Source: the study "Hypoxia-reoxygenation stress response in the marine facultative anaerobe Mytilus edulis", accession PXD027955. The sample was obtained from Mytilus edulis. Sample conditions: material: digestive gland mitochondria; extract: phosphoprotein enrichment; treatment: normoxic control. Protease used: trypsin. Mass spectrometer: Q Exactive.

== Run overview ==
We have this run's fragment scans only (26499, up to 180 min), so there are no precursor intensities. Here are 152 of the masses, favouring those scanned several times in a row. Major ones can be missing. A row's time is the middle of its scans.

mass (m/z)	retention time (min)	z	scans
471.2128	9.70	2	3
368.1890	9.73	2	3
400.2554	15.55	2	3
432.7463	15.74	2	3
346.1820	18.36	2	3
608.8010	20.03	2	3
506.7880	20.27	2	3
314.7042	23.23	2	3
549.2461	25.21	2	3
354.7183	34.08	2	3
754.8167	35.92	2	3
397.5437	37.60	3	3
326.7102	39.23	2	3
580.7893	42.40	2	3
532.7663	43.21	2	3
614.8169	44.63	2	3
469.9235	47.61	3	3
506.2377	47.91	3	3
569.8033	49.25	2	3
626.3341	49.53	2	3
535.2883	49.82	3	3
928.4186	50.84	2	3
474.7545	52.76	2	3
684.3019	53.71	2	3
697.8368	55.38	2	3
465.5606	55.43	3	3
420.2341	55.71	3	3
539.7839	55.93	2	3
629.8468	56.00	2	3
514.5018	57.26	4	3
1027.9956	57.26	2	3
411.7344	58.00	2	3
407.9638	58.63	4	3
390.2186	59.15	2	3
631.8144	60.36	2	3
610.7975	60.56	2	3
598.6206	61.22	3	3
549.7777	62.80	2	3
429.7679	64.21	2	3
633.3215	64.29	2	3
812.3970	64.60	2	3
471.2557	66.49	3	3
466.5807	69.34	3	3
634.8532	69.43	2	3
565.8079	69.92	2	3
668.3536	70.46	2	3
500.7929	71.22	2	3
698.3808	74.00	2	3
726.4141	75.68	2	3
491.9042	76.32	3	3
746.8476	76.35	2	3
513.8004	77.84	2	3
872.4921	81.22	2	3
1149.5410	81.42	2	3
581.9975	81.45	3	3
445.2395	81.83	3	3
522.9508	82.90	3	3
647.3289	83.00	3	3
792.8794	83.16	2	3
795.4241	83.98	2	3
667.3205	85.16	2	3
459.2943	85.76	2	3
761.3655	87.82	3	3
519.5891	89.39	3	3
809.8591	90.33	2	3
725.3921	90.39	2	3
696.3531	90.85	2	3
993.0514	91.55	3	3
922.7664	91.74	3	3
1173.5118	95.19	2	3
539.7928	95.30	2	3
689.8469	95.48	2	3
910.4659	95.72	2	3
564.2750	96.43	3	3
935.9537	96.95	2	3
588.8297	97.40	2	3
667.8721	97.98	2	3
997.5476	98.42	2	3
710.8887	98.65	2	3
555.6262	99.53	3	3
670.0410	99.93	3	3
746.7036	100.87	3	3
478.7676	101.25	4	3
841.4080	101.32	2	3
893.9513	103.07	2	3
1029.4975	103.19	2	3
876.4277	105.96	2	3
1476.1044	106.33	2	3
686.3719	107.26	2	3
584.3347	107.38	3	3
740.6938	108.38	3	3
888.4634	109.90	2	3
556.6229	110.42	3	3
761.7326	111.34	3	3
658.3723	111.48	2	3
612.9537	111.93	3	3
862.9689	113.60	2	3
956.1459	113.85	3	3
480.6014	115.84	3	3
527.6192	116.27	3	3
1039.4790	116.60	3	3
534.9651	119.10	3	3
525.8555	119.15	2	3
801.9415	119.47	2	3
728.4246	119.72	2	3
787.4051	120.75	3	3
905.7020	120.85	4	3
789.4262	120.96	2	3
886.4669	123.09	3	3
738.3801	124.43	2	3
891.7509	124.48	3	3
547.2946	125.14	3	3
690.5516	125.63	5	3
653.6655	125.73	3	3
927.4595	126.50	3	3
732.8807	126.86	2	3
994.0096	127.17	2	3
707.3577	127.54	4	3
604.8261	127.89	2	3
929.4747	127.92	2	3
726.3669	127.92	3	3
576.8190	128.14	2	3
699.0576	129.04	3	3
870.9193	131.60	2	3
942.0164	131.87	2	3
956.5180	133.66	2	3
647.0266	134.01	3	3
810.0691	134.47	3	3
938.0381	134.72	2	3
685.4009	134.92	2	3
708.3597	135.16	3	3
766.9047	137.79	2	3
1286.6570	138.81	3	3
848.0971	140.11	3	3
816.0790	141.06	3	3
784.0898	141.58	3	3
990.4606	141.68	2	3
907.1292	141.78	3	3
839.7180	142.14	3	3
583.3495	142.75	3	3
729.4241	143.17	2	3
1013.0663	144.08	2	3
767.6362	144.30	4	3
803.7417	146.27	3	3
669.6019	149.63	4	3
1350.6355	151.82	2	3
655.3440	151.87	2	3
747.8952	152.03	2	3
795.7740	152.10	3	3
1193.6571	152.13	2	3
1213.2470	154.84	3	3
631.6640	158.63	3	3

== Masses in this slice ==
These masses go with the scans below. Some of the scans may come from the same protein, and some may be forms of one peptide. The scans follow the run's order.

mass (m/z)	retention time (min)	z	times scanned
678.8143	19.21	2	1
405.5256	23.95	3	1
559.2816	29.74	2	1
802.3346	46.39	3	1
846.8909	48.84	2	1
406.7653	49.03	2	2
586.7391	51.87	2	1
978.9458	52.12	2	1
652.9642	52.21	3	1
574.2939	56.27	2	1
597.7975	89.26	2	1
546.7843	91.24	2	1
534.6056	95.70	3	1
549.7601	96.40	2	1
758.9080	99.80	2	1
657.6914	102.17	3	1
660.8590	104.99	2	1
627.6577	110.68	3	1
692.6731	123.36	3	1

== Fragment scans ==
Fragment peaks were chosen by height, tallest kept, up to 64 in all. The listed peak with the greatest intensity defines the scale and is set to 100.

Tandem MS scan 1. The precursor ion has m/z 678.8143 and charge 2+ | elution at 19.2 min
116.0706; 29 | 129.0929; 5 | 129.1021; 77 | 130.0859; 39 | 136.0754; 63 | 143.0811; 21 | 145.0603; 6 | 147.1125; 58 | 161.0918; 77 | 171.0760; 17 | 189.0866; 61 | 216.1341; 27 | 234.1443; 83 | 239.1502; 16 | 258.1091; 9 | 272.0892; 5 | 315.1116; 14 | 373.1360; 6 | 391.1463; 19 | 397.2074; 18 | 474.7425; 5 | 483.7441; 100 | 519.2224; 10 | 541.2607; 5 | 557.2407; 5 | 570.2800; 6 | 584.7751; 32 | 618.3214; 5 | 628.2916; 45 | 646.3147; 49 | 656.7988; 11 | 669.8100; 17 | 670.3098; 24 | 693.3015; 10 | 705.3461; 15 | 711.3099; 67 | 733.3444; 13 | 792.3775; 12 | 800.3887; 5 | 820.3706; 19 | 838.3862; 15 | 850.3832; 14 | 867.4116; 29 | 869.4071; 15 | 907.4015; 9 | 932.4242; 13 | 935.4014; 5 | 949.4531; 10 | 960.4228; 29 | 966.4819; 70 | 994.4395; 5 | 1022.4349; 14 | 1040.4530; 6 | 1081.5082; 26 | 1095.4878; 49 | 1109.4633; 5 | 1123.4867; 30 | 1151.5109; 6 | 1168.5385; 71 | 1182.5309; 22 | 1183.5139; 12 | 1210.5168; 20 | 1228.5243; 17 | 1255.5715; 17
Proposed sequence: KSTDDVFTNDSK (80%); anything else (20%)
Protein: Bromo adjacent homology domain-containing 1 protein (MEDL_22744, A0A8S3RUS5), if the peptide is right
Fragment ions:
* 129.10 = y1-H2O+
* 130.09 = y1-NH3+
* 147.11 = y1+
* 216.13 = b2+
* 234.14 = y2+
* 628.29 = b6-H2O+
* 669.81 = precursor-H2O++
* 670.31 = precursor-NH3++
* 792.38 = y7-H2O+
* 1022.43 = y9-H2O+
* 1040.45 = y9+
* 1095.49 = a10+
* 1123.49 = b10+
* 1182.53 = a11+
* 1210.52 = b11+
* 1228.52 = y11+

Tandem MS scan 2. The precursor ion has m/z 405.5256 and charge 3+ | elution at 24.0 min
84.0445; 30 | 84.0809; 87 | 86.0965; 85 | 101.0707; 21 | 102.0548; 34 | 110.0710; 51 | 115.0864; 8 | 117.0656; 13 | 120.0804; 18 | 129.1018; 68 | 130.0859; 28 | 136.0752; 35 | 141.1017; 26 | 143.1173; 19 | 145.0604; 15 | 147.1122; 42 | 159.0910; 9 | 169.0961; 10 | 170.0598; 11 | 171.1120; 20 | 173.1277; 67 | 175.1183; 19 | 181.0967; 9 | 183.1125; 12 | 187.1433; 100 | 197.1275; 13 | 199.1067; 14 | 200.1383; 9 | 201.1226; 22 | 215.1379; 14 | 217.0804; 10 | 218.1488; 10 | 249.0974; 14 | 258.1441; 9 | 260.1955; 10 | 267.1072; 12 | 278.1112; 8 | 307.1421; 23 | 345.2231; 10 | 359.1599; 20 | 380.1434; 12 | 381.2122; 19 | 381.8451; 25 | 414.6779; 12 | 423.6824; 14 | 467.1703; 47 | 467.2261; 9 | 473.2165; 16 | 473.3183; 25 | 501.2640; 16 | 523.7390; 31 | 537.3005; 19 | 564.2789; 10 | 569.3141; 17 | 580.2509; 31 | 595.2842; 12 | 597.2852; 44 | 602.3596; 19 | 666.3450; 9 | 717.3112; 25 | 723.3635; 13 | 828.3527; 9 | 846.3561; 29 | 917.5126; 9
Proposed sequence: APTVEHIC[Carbamidomethyl]C[Carbamidomethyl]K (99%)
Protein: CAB39 (MEDL_61251, A0A8S3UV17)
Fragment ions:
* 84.04 = immonium E-H2O
* 84.08 = immonium K-NH3
* 86.10 = immonium L/I
* 102.05 = immonium E
* 110.07 = immonium H
* 129.10 = y1-H2O+
* 130.09 = y1-NH3+
* 141.10 = a2+
* 147.11 = y1+
* 169.10 = b2+
* 307.14 = y2+
* 359.16 = y5++
* 381.85 = y9+++
* 414.68 = y6-H2O++
* 423.68 = y6++
* 467.17 = y3+
* 467.23 = internal-TVEH
* 473.22 = y7++
* 523.74 = y8++
* 564.28 = internal-PTVEH
* 580.25 = y4+
* 717.31 = y5+
* 828.35 = y6-H2O+
* 846.36 = y6+

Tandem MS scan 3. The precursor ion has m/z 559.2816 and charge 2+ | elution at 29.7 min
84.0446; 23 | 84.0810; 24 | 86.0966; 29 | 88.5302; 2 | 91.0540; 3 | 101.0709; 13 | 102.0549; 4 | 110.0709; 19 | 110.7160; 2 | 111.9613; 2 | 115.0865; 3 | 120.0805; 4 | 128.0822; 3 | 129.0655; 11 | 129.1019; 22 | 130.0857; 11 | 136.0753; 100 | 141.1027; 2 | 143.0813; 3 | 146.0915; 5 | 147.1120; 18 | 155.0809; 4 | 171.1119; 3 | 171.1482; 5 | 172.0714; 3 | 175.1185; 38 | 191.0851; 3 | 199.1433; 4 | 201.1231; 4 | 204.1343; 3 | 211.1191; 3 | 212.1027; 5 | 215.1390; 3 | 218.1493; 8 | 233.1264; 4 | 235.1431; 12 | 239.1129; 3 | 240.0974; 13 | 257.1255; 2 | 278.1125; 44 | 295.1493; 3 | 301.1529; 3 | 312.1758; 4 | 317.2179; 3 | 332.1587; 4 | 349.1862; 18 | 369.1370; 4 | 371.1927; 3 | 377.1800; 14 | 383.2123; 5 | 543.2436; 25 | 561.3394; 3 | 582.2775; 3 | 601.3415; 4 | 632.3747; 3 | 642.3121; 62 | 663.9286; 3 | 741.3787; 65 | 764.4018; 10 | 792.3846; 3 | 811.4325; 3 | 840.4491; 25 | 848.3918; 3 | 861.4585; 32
Proposed sequence: GGYVVVC[Carbamidomethyl]AHR (99%)
Protein: Integrin alpha-2 domain-containing protein (MEDL_40391, A0A8S3T9D7)
Fragment ions:
* 110.07 = immonium H
* 136.08 = immonium Y
* 171.15 = internal-VV-CO
* 175.12 = y1+
* 199.14 = internal-VV
* 278.11 = b3+
* 295.15 = y2-NH3+
* 312.18 = y2+
* 349.19 = a4+
* 371.19 = y6++
* 377.18 = b4+
* 383.21 = y3+
* 543.24 = y4+
* 642.31 = y5+
* 741.38 = y6+
* 840.45 = y7+

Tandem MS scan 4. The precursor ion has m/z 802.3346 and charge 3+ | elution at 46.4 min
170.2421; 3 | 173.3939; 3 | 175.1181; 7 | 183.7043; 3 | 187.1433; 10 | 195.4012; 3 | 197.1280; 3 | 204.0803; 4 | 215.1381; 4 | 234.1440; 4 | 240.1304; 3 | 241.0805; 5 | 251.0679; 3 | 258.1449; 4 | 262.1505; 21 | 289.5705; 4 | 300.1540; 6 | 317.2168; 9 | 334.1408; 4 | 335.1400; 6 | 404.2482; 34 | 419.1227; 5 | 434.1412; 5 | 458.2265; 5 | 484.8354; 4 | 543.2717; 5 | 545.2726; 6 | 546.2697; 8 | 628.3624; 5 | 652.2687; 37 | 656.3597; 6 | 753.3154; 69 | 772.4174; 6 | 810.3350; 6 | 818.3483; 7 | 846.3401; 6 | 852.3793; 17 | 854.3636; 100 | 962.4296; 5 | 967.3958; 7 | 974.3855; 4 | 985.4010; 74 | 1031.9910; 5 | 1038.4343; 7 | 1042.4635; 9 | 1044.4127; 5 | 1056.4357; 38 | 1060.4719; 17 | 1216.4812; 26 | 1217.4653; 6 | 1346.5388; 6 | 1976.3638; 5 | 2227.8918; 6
Proposed sequence: ITNEKESEEEC[Carbamidomethyl]AMTTC[Carbamidomethyl]TESR (99%)
Protein: Integrin alpha-2 domain-containing protein (MEDL_40391, A0A8S3T9D7)
Fragment ions:
* 175.12 = y1+
* 187.14 = a2+
* 197.13 = b2-H2O+
* 215.14 = b2+
* 258.14 = internal-EK
* 262.15 = y2+
* 334.14 = internal-MTT
* 419.12 = internal-EEC[Carbamidomethyl]
* 458.23 = b4+
* 652.27 = y5+
* 753.32 = y6+
* 854.36 = y7+
* 967.40 = y8-H2O+
* 974.39 = y16++
* 985.40 = y8+
* 1038.43 = y9-H2O+
* 1042.46 = b9-H2O+
* 1056.44 = y9+
* 1060.47 = b9+
* 1216.48 = y10+

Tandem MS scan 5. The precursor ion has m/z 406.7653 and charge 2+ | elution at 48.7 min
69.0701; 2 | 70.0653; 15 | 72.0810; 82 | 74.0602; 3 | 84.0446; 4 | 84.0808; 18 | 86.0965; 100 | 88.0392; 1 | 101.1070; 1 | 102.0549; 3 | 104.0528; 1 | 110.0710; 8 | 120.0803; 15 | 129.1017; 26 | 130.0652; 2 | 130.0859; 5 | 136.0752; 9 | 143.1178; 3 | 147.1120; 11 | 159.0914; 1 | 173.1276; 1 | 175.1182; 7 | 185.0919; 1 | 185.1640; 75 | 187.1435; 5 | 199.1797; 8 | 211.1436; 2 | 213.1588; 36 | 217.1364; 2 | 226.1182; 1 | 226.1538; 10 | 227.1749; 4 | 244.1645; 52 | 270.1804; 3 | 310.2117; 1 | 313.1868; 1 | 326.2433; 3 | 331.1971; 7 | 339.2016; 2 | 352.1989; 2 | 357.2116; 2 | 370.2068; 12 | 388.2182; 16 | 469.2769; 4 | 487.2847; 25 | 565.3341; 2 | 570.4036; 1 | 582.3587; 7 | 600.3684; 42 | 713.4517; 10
Proposed sequence: VLLVGSPK (99%)
Protein: Integrin alpha-2 domain-containing protein (MEDL_40391, A0A8S3T9D7)
Fragment ions:
* 70.07 = immonium P
* 72.08 = immonium V
* 84.08 = immonium K-NH3
* 86.10 = immonium L/I
* 101.11 = immonium K
* 129.10 = y1-H2O+
* 130.09 = y1-NH3+
* 147.11 = y1+
* 185.09 = internal-SP
* 185.16 = a2+
* 199.18 = internal-LL-CO
* 213.16 = b2+
* 226.15 = y2-H2O+
* 227.17 = internal-LL
* 244.16 = y2+
* 270.18 = internal-LVG
* 313.19 = y3-H2O+
* 326.24 = b3+
* 331.20 = y3+
* 357.21 = internal-LVGS
* 370.21 = y4-H2O+
* 388.22 = y4+
* 469.28 = y5-H2O+
* 487.28 = y5+
* 582.36 = y6-H2O+
* 600.37 = y6+
* 713.45 = y7+

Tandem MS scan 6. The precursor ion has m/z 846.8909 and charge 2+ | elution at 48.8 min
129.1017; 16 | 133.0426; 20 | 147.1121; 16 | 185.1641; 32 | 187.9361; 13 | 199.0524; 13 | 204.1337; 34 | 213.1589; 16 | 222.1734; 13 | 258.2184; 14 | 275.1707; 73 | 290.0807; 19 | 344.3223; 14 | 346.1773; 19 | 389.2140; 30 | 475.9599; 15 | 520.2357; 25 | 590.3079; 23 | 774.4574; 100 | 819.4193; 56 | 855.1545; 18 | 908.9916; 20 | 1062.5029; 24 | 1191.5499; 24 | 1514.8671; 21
Proposed sequence: VIC[Carbamidomethyl]EENETQDSIAGK (99%)
Protein: Threonine synthase-like 1 (MEDL_10088, A0A8S3QFT9)
Fragment ions:
* 129.10 = y1-H2O+
* 133.04 = immonium C(cam)
* 147.11 = y1+
* 185.16 = a2+
* 204.13 = y2+
* 213.16 = b2+
* 275.17 = y3+
* 290.08 = internal-C[Carbamidomethyl]E
* 590.31 = y6+
* 819.42 = y8+
* 1062.50 = y10+
* 1191.55 = y11+

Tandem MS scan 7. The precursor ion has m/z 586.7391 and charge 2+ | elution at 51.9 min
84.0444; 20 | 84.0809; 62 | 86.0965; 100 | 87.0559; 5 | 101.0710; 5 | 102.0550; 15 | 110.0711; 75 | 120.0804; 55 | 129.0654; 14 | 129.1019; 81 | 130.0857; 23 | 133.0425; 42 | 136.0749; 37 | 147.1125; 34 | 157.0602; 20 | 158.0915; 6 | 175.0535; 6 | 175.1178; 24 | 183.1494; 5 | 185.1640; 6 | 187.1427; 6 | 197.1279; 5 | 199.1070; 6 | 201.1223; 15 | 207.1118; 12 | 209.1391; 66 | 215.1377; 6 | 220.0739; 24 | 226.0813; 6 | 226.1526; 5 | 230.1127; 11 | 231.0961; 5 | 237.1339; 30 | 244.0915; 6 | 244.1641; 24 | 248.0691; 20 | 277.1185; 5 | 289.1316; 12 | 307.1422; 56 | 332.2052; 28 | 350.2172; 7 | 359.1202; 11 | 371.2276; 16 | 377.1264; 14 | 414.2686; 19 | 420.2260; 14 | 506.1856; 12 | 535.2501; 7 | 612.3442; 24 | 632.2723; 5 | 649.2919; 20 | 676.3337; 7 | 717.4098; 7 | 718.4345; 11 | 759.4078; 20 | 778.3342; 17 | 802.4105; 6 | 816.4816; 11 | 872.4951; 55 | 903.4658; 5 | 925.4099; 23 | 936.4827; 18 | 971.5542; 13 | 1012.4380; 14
Proposed sequence: C[Carbamidomethyl]SFENDIC[Carbamidomethyl]K (99%)
Protein: Metalloendopeptidase (MEDL_10202, A0A8S3QJ41)
Fragment ions:
* 84.04 = immonium E-H2O
* 84.08 = immonium K-NH3
* 86.10 = immonium L/I
* 87.06 = immonium N
* 102.06 = immonium E
* 120.08 = immonium F
* 129.10 = y1-H2O+
* 130.09 = y1-NH3+
* 133.04 = a1+
* 147.11 = y1+
* 220.07 = a2+
* 248.07 = b2+
* 289.13 = y2-H2O+
* 307.14 = y2+
* 359.12 = internal-END
* 377.13 = b3-H2O+
* 420.23 = y3+
* 506.19 = internal-FEND
* 535.25 = y4+
* 632.27 = y5-NH3+
* 649.29 = y5+
* 778.33 = y6+
* 925.41 = y7+
* 1012.44 = y8+

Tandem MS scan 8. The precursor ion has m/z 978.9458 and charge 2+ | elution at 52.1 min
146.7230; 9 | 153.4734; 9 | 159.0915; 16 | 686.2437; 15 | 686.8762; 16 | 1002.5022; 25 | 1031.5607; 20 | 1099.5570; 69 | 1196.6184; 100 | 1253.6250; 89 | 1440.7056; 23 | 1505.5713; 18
Proposed sequence: WSDEGEGPPPGVSEEEKK (60%); anything else (40%)
Protein: 15-hydroxyprostaglandin dehydrogenase [NAD(+)] (MEDL_37075, A0A8S3SW44), if the peptide is right
Fragment ions:
* 159.09 = immonium W
* 686.24 = b6-H2O+
* 1002.50 = y9+
* 1099.56 = y10+
* 1196.62 = y11+
* 1253.63 = y12+

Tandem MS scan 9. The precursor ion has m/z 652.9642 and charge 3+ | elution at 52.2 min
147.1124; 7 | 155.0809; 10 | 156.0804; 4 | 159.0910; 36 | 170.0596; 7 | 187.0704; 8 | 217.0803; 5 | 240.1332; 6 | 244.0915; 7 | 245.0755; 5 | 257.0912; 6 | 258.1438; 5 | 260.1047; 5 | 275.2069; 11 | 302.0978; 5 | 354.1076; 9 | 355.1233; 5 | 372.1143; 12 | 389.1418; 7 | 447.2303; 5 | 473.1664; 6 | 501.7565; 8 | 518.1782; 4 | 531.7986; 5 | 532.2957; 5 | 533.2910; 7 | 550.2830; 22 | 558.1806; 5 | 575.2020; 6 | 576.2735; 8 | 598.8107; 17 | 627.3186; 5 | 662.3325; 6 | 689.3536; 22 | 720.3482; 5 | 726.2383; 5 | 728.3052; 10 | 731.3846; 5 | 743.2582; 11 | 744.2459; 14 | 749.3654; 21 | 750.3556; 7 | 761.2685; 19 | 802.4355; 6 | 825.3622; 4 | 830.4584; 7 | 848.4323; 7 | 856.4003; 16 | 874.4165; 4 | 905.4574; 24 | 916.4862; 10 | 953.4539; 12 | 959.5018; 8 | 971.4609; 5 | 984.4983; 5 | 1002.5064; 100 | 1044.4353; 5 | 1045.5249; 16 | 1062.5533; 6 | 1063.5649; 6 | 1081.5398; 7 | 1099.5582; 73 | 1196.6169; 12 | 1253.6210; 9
Proposed sequence: WSDEGEGPPPGVSEEEKK (99%)
Protein: 15-hydroxyprostaglandin dehydrogenase [NAD(+)] (MEDL_37075, A0A8S3SW44)
Fragment ions:
* 147.11 = y1+
* 155.08 = internal-GP
* 159.09 = immonium W
* 187.07 = internal-EG
* 217.08 = internal-SE
* 244.09 = internal-GEG
* 245.08 = internal-DE
* 258.14 = y4-H2O++
* 275.21 = y2+
* 302.10 = internal-DEG
* 389.14 = b3+
* 501.76 = y9++
* 533.29 = y4+
* 550.28 = y10++
* 575.20 = b5+
* 598.81 = y11++
* 627.32 = y12++
* 662.33 = y5+
* 720.35 = y14++
* 743.26 = b7-H2O+
* 749.37 = y6+
* 761.27 = b7+
* 848.43 = y7+
* 905.46 = y8+
* 984.50 = y9-H2O+
* 1002.51 = y9+
* 1081.54 = y10-H2O+
* 1099.56 = y10+
* 1196.62 = y11+
* 1253.62 = y12+

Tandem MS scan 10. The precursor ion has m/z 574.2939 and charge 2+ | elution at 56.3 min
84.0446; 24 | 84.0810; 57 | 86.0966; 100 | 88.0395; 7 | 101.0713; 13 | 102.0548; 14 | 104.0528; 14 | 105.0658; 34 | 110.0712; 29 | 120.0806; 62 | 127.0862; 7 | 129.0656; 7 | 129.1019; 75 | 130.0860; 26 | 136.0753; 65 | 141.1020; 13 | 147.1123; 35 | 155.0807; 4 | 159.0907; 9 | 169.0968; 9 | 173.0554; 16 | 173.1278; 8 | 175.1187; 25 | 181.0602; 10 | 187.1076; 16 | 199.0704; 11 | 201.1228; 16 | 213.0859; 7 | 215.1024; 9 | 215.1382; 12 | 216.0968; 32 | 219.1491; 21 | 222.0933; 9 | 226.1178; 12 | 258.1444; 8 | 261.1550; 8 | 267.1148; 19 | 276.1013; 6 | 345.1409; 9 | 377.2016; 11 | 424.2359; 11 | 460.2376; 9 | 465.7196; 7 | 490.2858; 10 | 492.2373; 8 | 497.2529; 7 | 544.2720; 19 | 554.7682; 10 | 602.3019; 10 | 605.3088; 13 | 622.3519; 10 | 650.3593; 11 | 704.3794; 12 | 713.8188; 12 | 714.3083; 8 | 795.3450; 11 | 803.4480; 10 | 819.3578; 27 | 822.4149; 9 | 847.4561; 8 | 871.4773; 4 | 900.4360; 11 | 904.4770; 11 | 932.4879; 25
Proposed sequence: SQEVVDLTEK (99%)
Protein: Small ribosomal subunit protein mS23 (MEDL_49869, A0A8S3U4E8)
Fragment ions:
* 84.04 = immonium E-H2O
* 84.08 = immonium K-NH3
* 86.10 = immonium L/I
* 88.04 = immonium D
* 101.07 = immonium Q
* 102.05 = immonium E
* 129.10 = y1-H2O+
* 130.09 = y1-NH3+
* 147.11 = y1+
* 199.07 = b2-NH3+
* 216.10 = b2+
* 258.14 = y2-H2O+
* 345.14 = b3+
* 377.20 = y3+
* 490.29 = y4+
* 605.31 = y5+
* 704.38 = y6+
* 803.45 = y7+
* 932.49 = y8+

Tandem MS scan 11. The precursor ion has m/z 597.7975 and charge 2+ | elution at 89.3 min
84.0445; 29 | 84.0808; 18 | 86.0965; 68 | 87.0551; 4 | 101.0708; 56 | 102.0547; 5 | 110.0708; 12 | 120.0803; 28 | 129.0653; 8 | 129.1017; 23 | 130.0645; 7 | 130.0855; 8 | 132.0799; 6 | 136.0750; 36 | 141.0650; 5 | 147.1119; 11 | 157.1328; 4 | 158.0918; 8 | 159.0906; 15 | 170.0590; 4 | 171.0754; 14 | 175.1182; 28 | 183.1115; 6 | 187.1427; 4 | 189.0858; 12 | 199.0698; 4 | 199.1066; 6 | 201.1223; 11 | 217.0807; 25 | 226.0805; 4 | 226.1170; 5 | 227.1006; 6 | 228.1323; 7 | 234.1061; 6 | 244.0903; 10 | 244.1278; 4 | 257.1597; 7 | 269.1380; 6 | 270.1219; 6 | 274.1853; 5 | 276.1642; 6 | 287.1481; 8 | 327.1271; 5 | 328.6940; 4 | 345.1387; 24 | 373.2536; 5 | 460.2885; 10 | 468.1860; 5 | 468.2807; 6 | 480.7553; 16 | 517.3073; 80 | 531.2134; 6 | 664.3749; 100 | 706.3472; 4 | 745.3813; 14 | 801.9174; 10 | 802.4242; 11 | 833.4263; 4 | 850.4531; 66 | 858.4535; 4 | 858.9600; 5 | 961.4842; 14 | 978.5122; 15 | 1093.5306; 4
Proposed sequence: TDQWFGSVVR (99%)
Protein: Integrin alpha-2 domain-containing protein (MEDL_40391, A0A8S3T9D7)
Fragment ions:
* 84.04 = immonium Q-NH3
* 101.07 = immonium Q
* 120.08 = immonium F
* 158.09 = y1-NH3+
* 159.09 = immonium W
* 175.12 = y1+
* 189.09 = a2+
* 199.07 = b2-H2O+
* 217.08 = b2+
* 226.12 = internal-GSV-H2O
* 244.09 = internal-DQ
* 244.13 = internal-GSV
* 257.16 = y2-NH3+
* 274.19 = y2+
* 327.13 = b3-H2O+
* 345.14 = b3+
* 373.25 = y3+
* 460.29 = y4+
* 480.76 = y8-H2O++
* 517.31 = y5+
* 531.21 = b4+
* 664.37 = y6+
* 833.43 = y7-NH3+
* 850.45 = y7+
* 961.48 = y8-NH3+
* 978.51 = y8+
* 1093.53 = y9+

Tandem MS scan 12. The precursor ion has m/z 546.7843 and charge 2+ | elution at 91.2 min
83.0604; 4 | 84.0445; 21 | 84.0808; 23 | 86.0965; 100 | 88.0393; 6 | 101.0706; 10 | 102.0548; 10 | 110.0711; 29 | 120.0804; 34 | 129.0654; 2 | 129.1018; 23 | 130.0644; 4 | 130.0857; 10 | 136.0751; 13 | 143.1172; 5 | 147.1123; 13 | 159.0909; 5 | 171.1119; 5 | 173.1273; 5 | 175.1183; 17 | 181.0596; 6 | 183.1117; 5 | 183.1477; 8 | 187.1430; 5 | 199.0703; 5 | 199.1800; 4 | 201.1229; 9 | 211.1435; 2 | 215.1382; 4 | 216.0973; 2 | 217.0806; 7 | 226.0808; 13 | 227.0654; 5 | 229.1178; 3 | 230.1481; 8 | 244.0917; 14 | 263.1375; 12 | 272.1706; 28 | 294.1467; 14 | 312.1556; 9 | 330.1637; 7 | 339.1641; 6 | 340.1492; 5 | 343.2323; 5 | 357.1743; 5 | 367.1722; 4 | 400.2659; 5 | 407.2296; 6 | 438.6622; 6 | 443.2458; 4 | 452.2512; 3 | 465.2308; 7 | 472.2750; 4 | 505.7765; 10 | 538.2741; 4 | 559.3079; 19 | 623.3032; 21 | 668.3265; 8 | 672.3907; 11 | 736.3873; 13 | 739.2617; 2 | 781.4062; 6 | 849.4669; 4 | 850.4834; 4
Proposed sequence: QDILSELM[Oxidation]K (99%)
Protein: CAB39 (MEDL_61251, A0A8S3UV17)
Fragment ions:
* 84.04 = immonium E-H2O
* 84.08 = immonium K-NH3
* 86.10 = immonium L/I
* 88.04 = immonium D
* 101.07 = a1+
* 102.05 = immonium E
* 129.10 = y1-H2O+
* 130.09 = y1-NH3+
* 147.11 = y1+
* 173.13 = internal-LS-CO
* 183.11 = internal-LS-H2O
* 199.07 = internal-SE-H2O
* 201.12 = internal-LS
* 216.10 = a2+
* 217.08 = internal-SE
* 226.08 = b2-H2O+
* 227.07 = b2-NH3+
* 229.12 = internal-DI
* 230.15 = y2-CH4SO+
* 244.09 = b2+
* 294.15 = y2+
* 312.16 = y5++
* 330.16 = internal-LSE
* 339.16 = b3-H2O+
* 340.15 = b3-NH3+
* 343.23 = y3-CH4SO+
* 357.17 = b3+
* 407.23 = y3+
* 443.25 = internal-ILSE
* 452.25 = b4-H2O+
* 472.28 = y4-CH4SO+
* 559.31 = y5-CH4SO+
* 623.30 = y5+
* 668.33 = b6-H2O+
* 672.39 = y6-CH4SO+
* 736.39 = y6+
* 781.41 = b7-H2O+
* 849.47 = y7+

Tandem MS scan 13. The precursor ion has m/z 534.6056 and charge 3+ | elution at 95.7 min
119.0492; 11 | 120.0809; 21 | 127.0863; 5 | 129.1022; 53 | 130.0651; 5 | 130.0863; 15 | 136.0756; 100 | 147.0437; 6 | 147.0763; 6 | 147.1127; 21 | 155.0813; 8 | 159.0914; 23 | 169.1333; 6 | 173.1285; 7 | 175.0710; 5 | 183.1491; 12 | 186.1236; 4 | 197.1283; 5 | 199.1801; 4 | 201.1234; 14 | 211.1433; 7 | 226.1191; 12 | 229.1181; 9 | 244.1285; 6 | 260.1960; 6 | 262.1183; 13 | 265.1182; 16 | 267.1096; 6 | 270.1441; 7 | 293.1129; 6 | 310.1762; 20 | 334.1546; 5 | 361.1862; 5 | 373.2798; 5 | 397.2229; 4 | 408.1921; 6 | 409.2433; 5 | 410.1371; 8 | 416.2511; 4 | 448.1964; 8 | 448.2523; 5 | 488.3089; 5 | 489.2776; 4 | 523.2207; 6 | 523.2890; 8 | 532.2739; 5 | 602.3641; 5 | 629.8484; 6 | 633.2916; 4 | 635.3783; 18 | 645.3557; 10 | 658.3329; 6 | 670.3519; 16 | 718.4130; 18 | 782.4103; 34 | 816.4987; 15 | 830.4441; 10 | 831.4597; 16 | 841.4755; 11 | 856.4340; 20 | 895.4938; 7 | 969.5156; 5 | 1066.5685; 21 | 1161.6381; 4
Proposed sequence: YEDKPIWFNVYK (99%)
Protein: Small ribosomal subunit protein mS23 (MEDL_49869, A0A8S3U4E8)
Fragment ions:
* 120.08 = immonium F
* 129.10 = y1-H2O+
* 130.09 = y1-NH3+
* 136.08 = immonium Y
* 147.08 = y2-NH3++
* 147.11 = y1+
* 159.09 = immonium W
* 183.15 = internal-PI-CO
* 211.14 = internal-PI
* 244.13 = internal-DK
* 262.12 = internal-FN
* 265.12 = a2+
* 293.11 = b2+
* 310.18 = y2+
* 334.15 = internal-WF
* 361.19 = internal-FNV
* 397.22 = internal-PIW
* 409.24 = y3+
* 448.20 = internal-WFN
* 523.29 = y4+
* 633.29 = b5+
* 658.33 = internal-PIWFN
* 670.35 = y5+
* 856.43 = y6+
* 969.52 = y7+
* 1066.57 = y8+

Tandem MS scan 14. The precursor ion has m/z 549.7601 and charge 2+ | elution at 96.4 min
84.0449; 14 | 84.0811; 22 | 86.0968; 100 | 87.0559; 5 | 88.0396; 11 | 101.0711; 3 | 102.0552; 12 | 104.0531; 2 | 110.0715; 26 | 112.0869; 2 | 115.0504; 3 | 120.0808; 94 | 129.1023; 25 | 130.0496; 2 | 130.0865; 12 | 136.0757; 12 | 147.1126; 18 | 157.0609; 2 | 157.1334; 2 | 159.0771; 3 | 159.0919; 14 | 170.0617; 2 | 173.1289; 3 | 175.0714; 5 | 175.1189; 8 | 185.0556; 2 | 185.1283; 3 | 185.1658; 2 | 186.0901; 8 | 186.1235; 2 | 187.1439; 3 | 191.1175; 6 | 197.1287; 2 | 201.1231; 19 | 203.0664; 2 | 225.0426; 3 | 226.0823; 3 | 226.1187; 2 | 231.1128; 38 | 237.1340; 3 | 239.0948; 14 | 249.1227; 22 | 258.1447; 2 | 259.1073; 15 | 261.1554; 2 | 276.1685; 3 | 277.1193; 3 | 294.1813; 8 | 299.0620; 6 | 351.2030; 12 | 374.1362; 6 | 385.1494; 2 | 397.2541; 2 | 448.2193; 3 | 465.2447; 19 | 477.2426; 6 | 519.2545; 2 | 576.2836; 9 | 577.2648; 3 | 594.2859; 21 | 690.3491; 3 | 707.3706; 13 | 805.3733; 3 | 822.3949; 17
Proposed sequence: EFDLENGFK (99%)
Protein: PIGU (MEDL_67509, A0A8S3VHB0)
Fragment ions:
* 84.04 = immonium E-H2O
* 84.08 = immonium K-NH3
* 86.10 = immonium L/I
* 87.06 = immonium N
* 88.04 = immonium D
* 102.06 = a1+
* 120.08 = immonium F
* 129.10 = y1-H2O+
* 130.09 = y1-NH3+
* 147.11 = y1+
* 249.12 = a2+
* 259.11 = b2-H2O+
* 276.17 = y2-H2O+
* 277.12 = b2+
* 294.18 = y2+
* 351.20 = y3+
* 374.14 = b3-H2O+
* 448.22 = y4-NH3+
* 465.24 = y4+
* 576.28 = y5-H2O+
* 577.26 = y5-NH3+
* 594.29 = y5+
* 690.35 = y6-NH3+
* 707.37 = y6+
* 805.37 = y7-NH3+
* 822.39 = y7+

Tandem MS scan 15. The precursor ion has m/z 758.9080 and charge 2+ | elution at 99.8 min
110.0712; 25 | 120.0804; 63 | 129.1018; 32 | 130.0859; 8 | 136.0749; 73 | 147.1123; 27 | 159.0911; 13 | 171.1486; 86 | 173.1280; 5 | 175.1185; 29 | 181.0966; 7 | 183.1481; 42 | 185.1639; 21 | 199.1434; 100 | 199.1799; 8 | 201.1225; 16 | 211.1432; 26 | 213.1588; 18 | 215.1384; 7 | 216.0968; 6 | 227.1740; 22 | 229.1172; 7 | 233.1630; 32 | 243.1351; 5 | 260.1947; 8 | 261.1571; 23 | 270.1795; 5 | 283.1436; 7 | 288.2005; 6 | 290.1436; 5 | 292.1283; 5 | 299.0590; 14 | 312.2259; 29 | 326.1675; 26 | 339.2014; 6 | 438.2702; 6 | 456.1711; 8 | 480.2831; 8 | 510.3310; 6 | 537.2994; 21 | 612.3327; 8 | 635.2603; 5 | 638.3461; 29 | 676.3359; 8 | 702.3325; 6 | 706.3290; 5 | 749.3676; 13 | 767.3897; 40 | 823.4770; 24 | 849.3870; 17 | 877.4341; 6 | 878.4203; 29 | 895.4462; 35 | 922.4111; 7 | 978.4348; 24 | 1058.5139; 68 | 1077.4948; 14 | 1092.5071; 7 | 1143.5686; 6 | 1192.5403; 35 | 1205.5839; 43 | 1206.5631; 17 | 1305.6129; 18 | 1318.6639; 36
Proposed sequence: VVLFYQETGGYLK (99%)
Protein: Integrin alpha-2 domain-containing protein (MEDL_40391, A0A8S3T9D7)
Fragment ions:
* 120.08 = immonium F
* 129.10 = y1-H2O+
* 130.09 = y1-NH3+
* 136.07 = immonium Y
* 147.11 = y1+
* 171.15 = a2+
* 185.16 = internal-VL-CO
* 199.14 = b2+
* 213.16 = internal-VL
* 216.10 = internal-TGG
* 233.16 = internal-LF-CO
* 260.19 = y2+
* 261.16 = internal-LF
* 292.13 = internal-YQ
* 312.23 = b3+
* 480.28 = y4+
* 537.30 = y5+
* 638.35 = y6+
* 767.39 = y7+
* 877.43 = y8-H2O+
* 878.42 = y8-NH3+
* 895.45 = y8+
* 1058.51 = y9+
* 1205.58 = y10+
* 1318.66 = y11+

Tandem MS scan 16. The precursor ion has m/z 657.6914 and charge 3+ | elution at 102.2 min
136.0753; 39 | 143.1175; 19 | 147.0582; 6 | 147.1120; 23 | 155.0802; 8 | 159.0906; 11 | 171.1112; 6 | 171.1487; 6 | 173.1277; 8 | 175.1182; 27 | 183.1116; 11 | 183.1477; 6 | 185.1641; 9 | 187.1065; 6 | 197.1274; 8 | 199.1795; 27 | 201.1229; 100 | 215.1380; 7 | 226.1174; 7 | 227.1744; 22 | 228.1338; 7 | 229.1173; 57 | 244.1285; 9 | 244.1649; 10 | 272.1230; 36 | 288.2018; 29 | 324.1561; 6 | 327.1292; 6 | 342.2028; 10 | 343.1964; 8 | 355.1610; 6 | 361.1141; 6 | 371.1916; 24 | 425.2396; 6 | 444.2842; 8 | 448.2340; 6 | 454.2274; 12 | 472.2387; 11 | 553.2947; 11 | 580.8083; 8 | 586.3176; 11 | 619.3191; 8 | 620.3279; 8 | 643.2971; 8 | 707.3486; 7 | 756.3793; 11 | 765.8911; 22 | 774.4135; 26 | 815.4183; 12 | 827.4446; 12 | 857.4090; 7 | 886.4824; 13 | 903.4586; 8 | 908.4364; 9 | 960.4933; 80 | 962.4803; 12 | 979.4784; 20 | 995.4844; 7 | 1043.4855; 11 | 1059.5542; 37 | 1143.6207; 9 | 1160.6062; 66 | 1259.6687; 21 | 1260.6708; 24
Proposed sequence: none found

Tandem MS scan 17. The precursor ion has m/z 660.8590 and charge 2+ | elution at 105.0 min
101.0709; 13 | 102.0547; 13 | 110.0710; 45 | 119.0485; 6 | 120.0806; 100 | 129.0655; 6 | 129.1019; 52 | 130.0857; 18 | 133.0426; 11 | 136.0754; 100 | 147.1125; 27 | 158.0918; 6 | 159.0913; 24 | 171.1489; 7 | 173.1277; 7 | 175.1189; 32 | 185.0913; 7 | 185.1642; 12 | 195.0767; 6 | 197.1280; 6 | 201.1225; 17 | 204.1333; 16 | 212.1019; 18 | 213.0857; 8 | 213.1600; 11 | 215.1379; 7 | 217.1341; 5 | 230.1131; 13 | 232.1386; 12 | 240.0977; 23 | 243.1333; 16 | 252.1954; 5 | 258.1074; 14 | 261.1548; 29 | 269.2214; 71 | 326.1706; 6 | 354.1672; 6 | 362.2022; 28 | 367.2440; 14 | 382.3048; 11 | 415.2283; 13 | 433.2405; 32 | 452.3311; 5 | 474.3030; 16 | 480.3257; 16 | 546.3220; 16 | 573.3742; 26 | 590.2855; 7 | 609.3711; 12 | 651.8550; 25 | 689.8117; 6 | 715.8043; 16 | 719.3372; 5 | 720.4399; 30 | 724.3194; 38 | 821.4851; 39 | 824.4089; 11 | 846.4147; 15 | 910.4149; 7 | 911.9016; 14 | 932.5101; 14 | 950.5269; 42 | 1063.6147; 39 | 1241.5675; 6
Proposed sequence: QEIETFVSLVR (99%)
Protein: Inositol 1,4,5-trisphosphate receptor (MEDL_13856, A0A8S3QXV2)
Fragment ions:
* 101.07 = a1+
* 102.05 = immonium E
* 120.08 = immonium F
* 158.09 = y1-NH3+
* 175.12 = y1+
* 230.11 = a2+
* 240.10 = b2-H2O+
* 258.11 = b2+
* 354.17 = b3-NH3+
* 474.30 = y4+
* 573.37 = y5+
* 651.86 = precursor-H2O++
* 720.44 = y6+
* 821.49 = y7+
* 932.51 = y8-H2O+
* 950.53 = y8+
* 1063.61 = y9+

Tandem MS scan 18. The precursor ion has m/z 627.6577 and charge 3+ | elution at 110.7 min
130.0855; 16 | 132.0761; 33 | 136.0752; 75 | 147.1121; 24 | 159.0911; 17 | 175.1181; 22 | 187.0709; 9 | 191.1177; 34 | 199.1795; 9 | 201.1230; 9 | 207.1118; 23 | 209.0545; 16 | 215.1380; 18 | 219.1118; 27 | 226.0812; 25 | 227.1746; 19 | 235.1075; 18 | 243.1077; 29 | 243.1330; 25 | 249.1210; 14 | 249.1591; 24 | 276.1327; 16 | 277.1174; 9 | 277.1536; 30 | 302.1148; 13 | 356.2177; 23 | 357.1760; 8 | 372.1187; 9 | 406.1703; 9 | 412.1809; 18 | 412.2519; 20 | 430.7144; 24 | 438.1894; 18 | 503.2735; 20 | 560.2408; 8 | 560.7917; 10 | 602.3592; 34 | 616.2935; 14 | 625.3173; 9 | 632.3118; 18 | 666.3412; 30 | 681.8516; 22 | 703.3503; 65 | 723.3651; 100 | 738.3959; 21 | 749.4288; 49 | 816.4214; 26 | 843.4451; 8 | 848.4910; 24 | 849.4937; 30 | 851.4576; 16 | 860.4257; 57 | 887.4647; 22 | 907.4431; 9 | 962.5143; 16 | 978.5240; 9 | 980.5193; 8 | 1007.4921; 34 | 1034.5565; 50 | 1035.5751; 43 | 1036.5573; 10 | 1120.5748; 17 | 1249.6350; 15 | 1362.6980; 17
Proposed sequence: NQYLLELFHGPTSSFK (99%)
Protein: Threonine synthase-like 1 (MEDL_10088, A0A8S3QFT9)
Fragment ions:
* 130.09 = y1-NH3+
* 136.08 = immonium Y
* 147.11 = y1+
* 226.08 = b2-NH3+
* 243.11 = b2+
* 277.15 = y2-NH3+
* 356.22 = internal-LLE
* 406.17 = b3+
* 430.71 = y8++
* 560.79 = y10++
* 625.32 = y11++
* 666.34 = y6+
* 681.85 = y12++
* 723.37 = y7+
* 738.40 = y13++
* 860.43 = y8+
* 1007.49 = y9+
* 1120.57 = y10+
* 1362.70 = y12+

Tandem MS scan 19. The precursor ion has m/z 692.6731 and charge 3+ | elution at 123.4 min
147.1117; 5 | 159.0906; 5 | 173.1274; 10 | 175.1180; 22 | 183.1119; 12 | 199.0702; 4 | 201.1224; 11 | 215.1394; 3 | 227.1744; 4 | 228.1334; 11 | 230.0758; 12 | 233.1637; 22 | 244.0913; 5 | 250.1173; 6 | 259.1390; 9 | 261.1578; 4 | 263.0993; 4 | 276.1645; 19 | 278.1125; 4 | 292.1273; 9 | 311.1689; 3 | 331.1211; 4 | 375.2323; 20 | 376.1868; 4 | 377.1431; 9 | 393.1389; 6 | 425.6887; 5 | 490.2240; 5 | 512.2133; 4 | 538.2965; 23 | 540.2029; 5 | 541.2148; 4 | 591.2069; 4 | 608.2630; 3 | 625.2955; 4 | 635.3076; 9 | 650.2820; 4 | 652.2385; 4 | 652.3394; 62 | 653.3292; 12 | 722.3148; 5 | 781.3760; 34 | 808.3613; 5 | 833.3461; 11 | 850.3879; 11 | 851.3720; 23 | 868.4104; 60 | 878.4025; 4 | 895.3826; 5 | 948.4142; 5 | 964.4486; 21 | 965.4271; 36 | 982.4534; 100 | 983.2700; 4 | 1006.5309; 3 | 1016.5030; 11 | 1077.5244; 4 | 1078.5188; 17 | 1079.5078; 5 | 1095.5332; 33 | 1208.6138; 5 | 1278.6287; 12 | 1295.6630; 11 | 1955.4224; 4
Proposed sequence: IFDNYQSLLNSENYVTR (99%)
Protein: CAB39 (MEDL_61251, A0A8S3UV17)
Fragment ions:
* 173.13 = internal-SL-CO
* 175.12 = y1+
* 183.11 = internal-SL-H2O
* 201.12 = internal-SL
* 227.17 = internal-LL
* 228.13 = internal-LN
* 230.08 = internal-DN
* 233.16 = a2+
* 244.09 = internal-EN
* 250.12 = internal-NY-CO
* 259.14 = y2-NH3+
* 261.16 = b2+
* 263.10 = internal-FD
* 276.16 = y2+
* 278.11 = internal-NY
* 292.13 = internal-YQ
* 331.12 = internal-NSE
* 375.23 = y3+
* 376.19 = b3+
* 377.14 = internal-FDN
* 393.14 = internal-DNY
* 490.22 = b4+
* 538.30 = y4+
* 540.20 = internal-FDNY
* 635.31 = y5-NH3+
* 652.34 = y5+
* 781.38 = y6+
* 850.39 = y7-H2O+
* 851.37 = y7-NH3+
* 868.41 = y7+
* 964.45 = b8-NH3+
* 965.43 = y8-NH3+
* 982.45 = y8+
* 1077.52 = b9-NH3+
* 1078.52 = y9-NH3+
* 1095.53 = y9+
* 1208.61 = y10+
* 1278.63 = y11-NH3+
* 1295.66 = y11+

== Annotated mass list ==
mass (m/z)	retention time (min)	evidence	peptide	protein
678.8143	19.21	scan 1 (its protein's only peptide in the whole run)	KSTDDVFTNDSK (uncertain)	Bromo adjacent homology domain-containing 1 protein (A0A8S3RUS5), if the peptide is right (rests on one peptide)
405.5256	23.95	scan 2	APTVEHIC[Carbamidomethyl]C[Carbamidomethyl]K	CAB39 (A0A8S3UV17)
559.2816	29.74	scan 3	GGYVVVC[Carbamidomethyl]AHR	Integrin alpha-2 domain-containing protein (A0A8S3T9D7)
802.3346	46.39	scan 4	ITNEKESEEEC[Carbamidomethyl]AMTTC[Carbamidomethyl]TESR	Integrin alpha-2 domain-containing protein (A0A8S3T9D7)
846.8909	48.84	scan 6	VIC[Carbamidomethyl]EENETQDSIAGK	Threonine synthase-like 1 (A0A8S3QFT9)
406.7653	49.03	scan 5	VLLVGSPK	Integrin alpha-2 domain-containing protein (A0A8S3T9D7)
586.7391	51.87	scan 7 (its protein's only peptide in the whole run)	C[Carbamidomethyl]SFENDIC[Carbamidomethyl]K	Metalloendopeptidase (A0A8S3QJ41) (rests on one peptide)
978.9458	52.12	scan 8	WSDEGEGPPPGVSEEEKK (uncertain)	15-hydroxyprostaglandin dehydrogenase [NAD(+)] (A0A8S3SW44), if the peptide is right
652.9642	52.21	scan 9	WSDEGEGPPPGVSEEEKK	15-hydroxyprostaglandin dehydrogenase [NAD(+)] (A0A8S3SW44)
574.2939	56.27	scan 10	SQEVVDLTEK	Small ribosomal subunit protein mS23 (A0A8S3U4E8)
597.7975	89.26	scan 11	TDQWFGSVVR	Integrin alpha-2 domain-containing protein (A0A8S3T9D7)
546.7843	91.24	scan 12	QDILSELM[Oxidation]K	CAB39 (A0A8S3UV17)
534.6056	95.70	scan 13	YEDKPIWFNVYK	Small ribosomal subunit protein mS23 (A0A8S3U4E8)
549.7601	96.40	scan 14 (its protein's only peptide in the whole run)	EFDLENGFK	PIGU (A0A8S3VHB0) (rests on one peptide)
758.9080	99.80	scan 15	VVLFYQETGGYLK	Integrin alpha-2 domain-containing protein (A0A8S3T9D7)
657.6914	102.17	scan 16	unlabelled	-
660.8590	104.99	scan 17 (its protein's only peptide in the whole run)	QEIETFVSLVR	Inositol 1,4,5-trisphosphate receptor (A0A8S3QXV2) (rests on one peptide)
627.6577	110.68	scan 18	NQYLLELFHGPTSSFK	Threonine synthase-like 1 (A0A8S3QFT9)
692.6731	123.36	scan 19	IFDNYQSLLNSENYVTR	CAB39 (A0A8S3UV17)

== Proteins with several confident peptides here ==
- Scans 2, 12 and 19: 3 peptides of CAB39 (MEDL_61251, A0A8S3UV17). These scans cover residues 113-131 and 209-225 of its 338 residues.
- Scans 3, 4, 5, 11 and 15: 5 peptides of Integrin alpha-2 domain-containing protein (MEDL_40391, A0A8S3T9D7). These scans cover residues 60-67, 113-122, 127-136, 274-286 and 355-374 of its 1104 residues.
- Scans 6 and 18: 2 peptides of Threonine synthase-like 1 (MEDL_10088, A0A8S3QFT9). These scans cover residues 205-219 and 334-349 of its 373 residues.
- Scans 10 and 13: 2 peptides of Small ribosomal subunit protein mS23 (MEDL_49869, A0A8S3U4E8). These scans cover residues 27-38 and 81-90 of its 154 residues.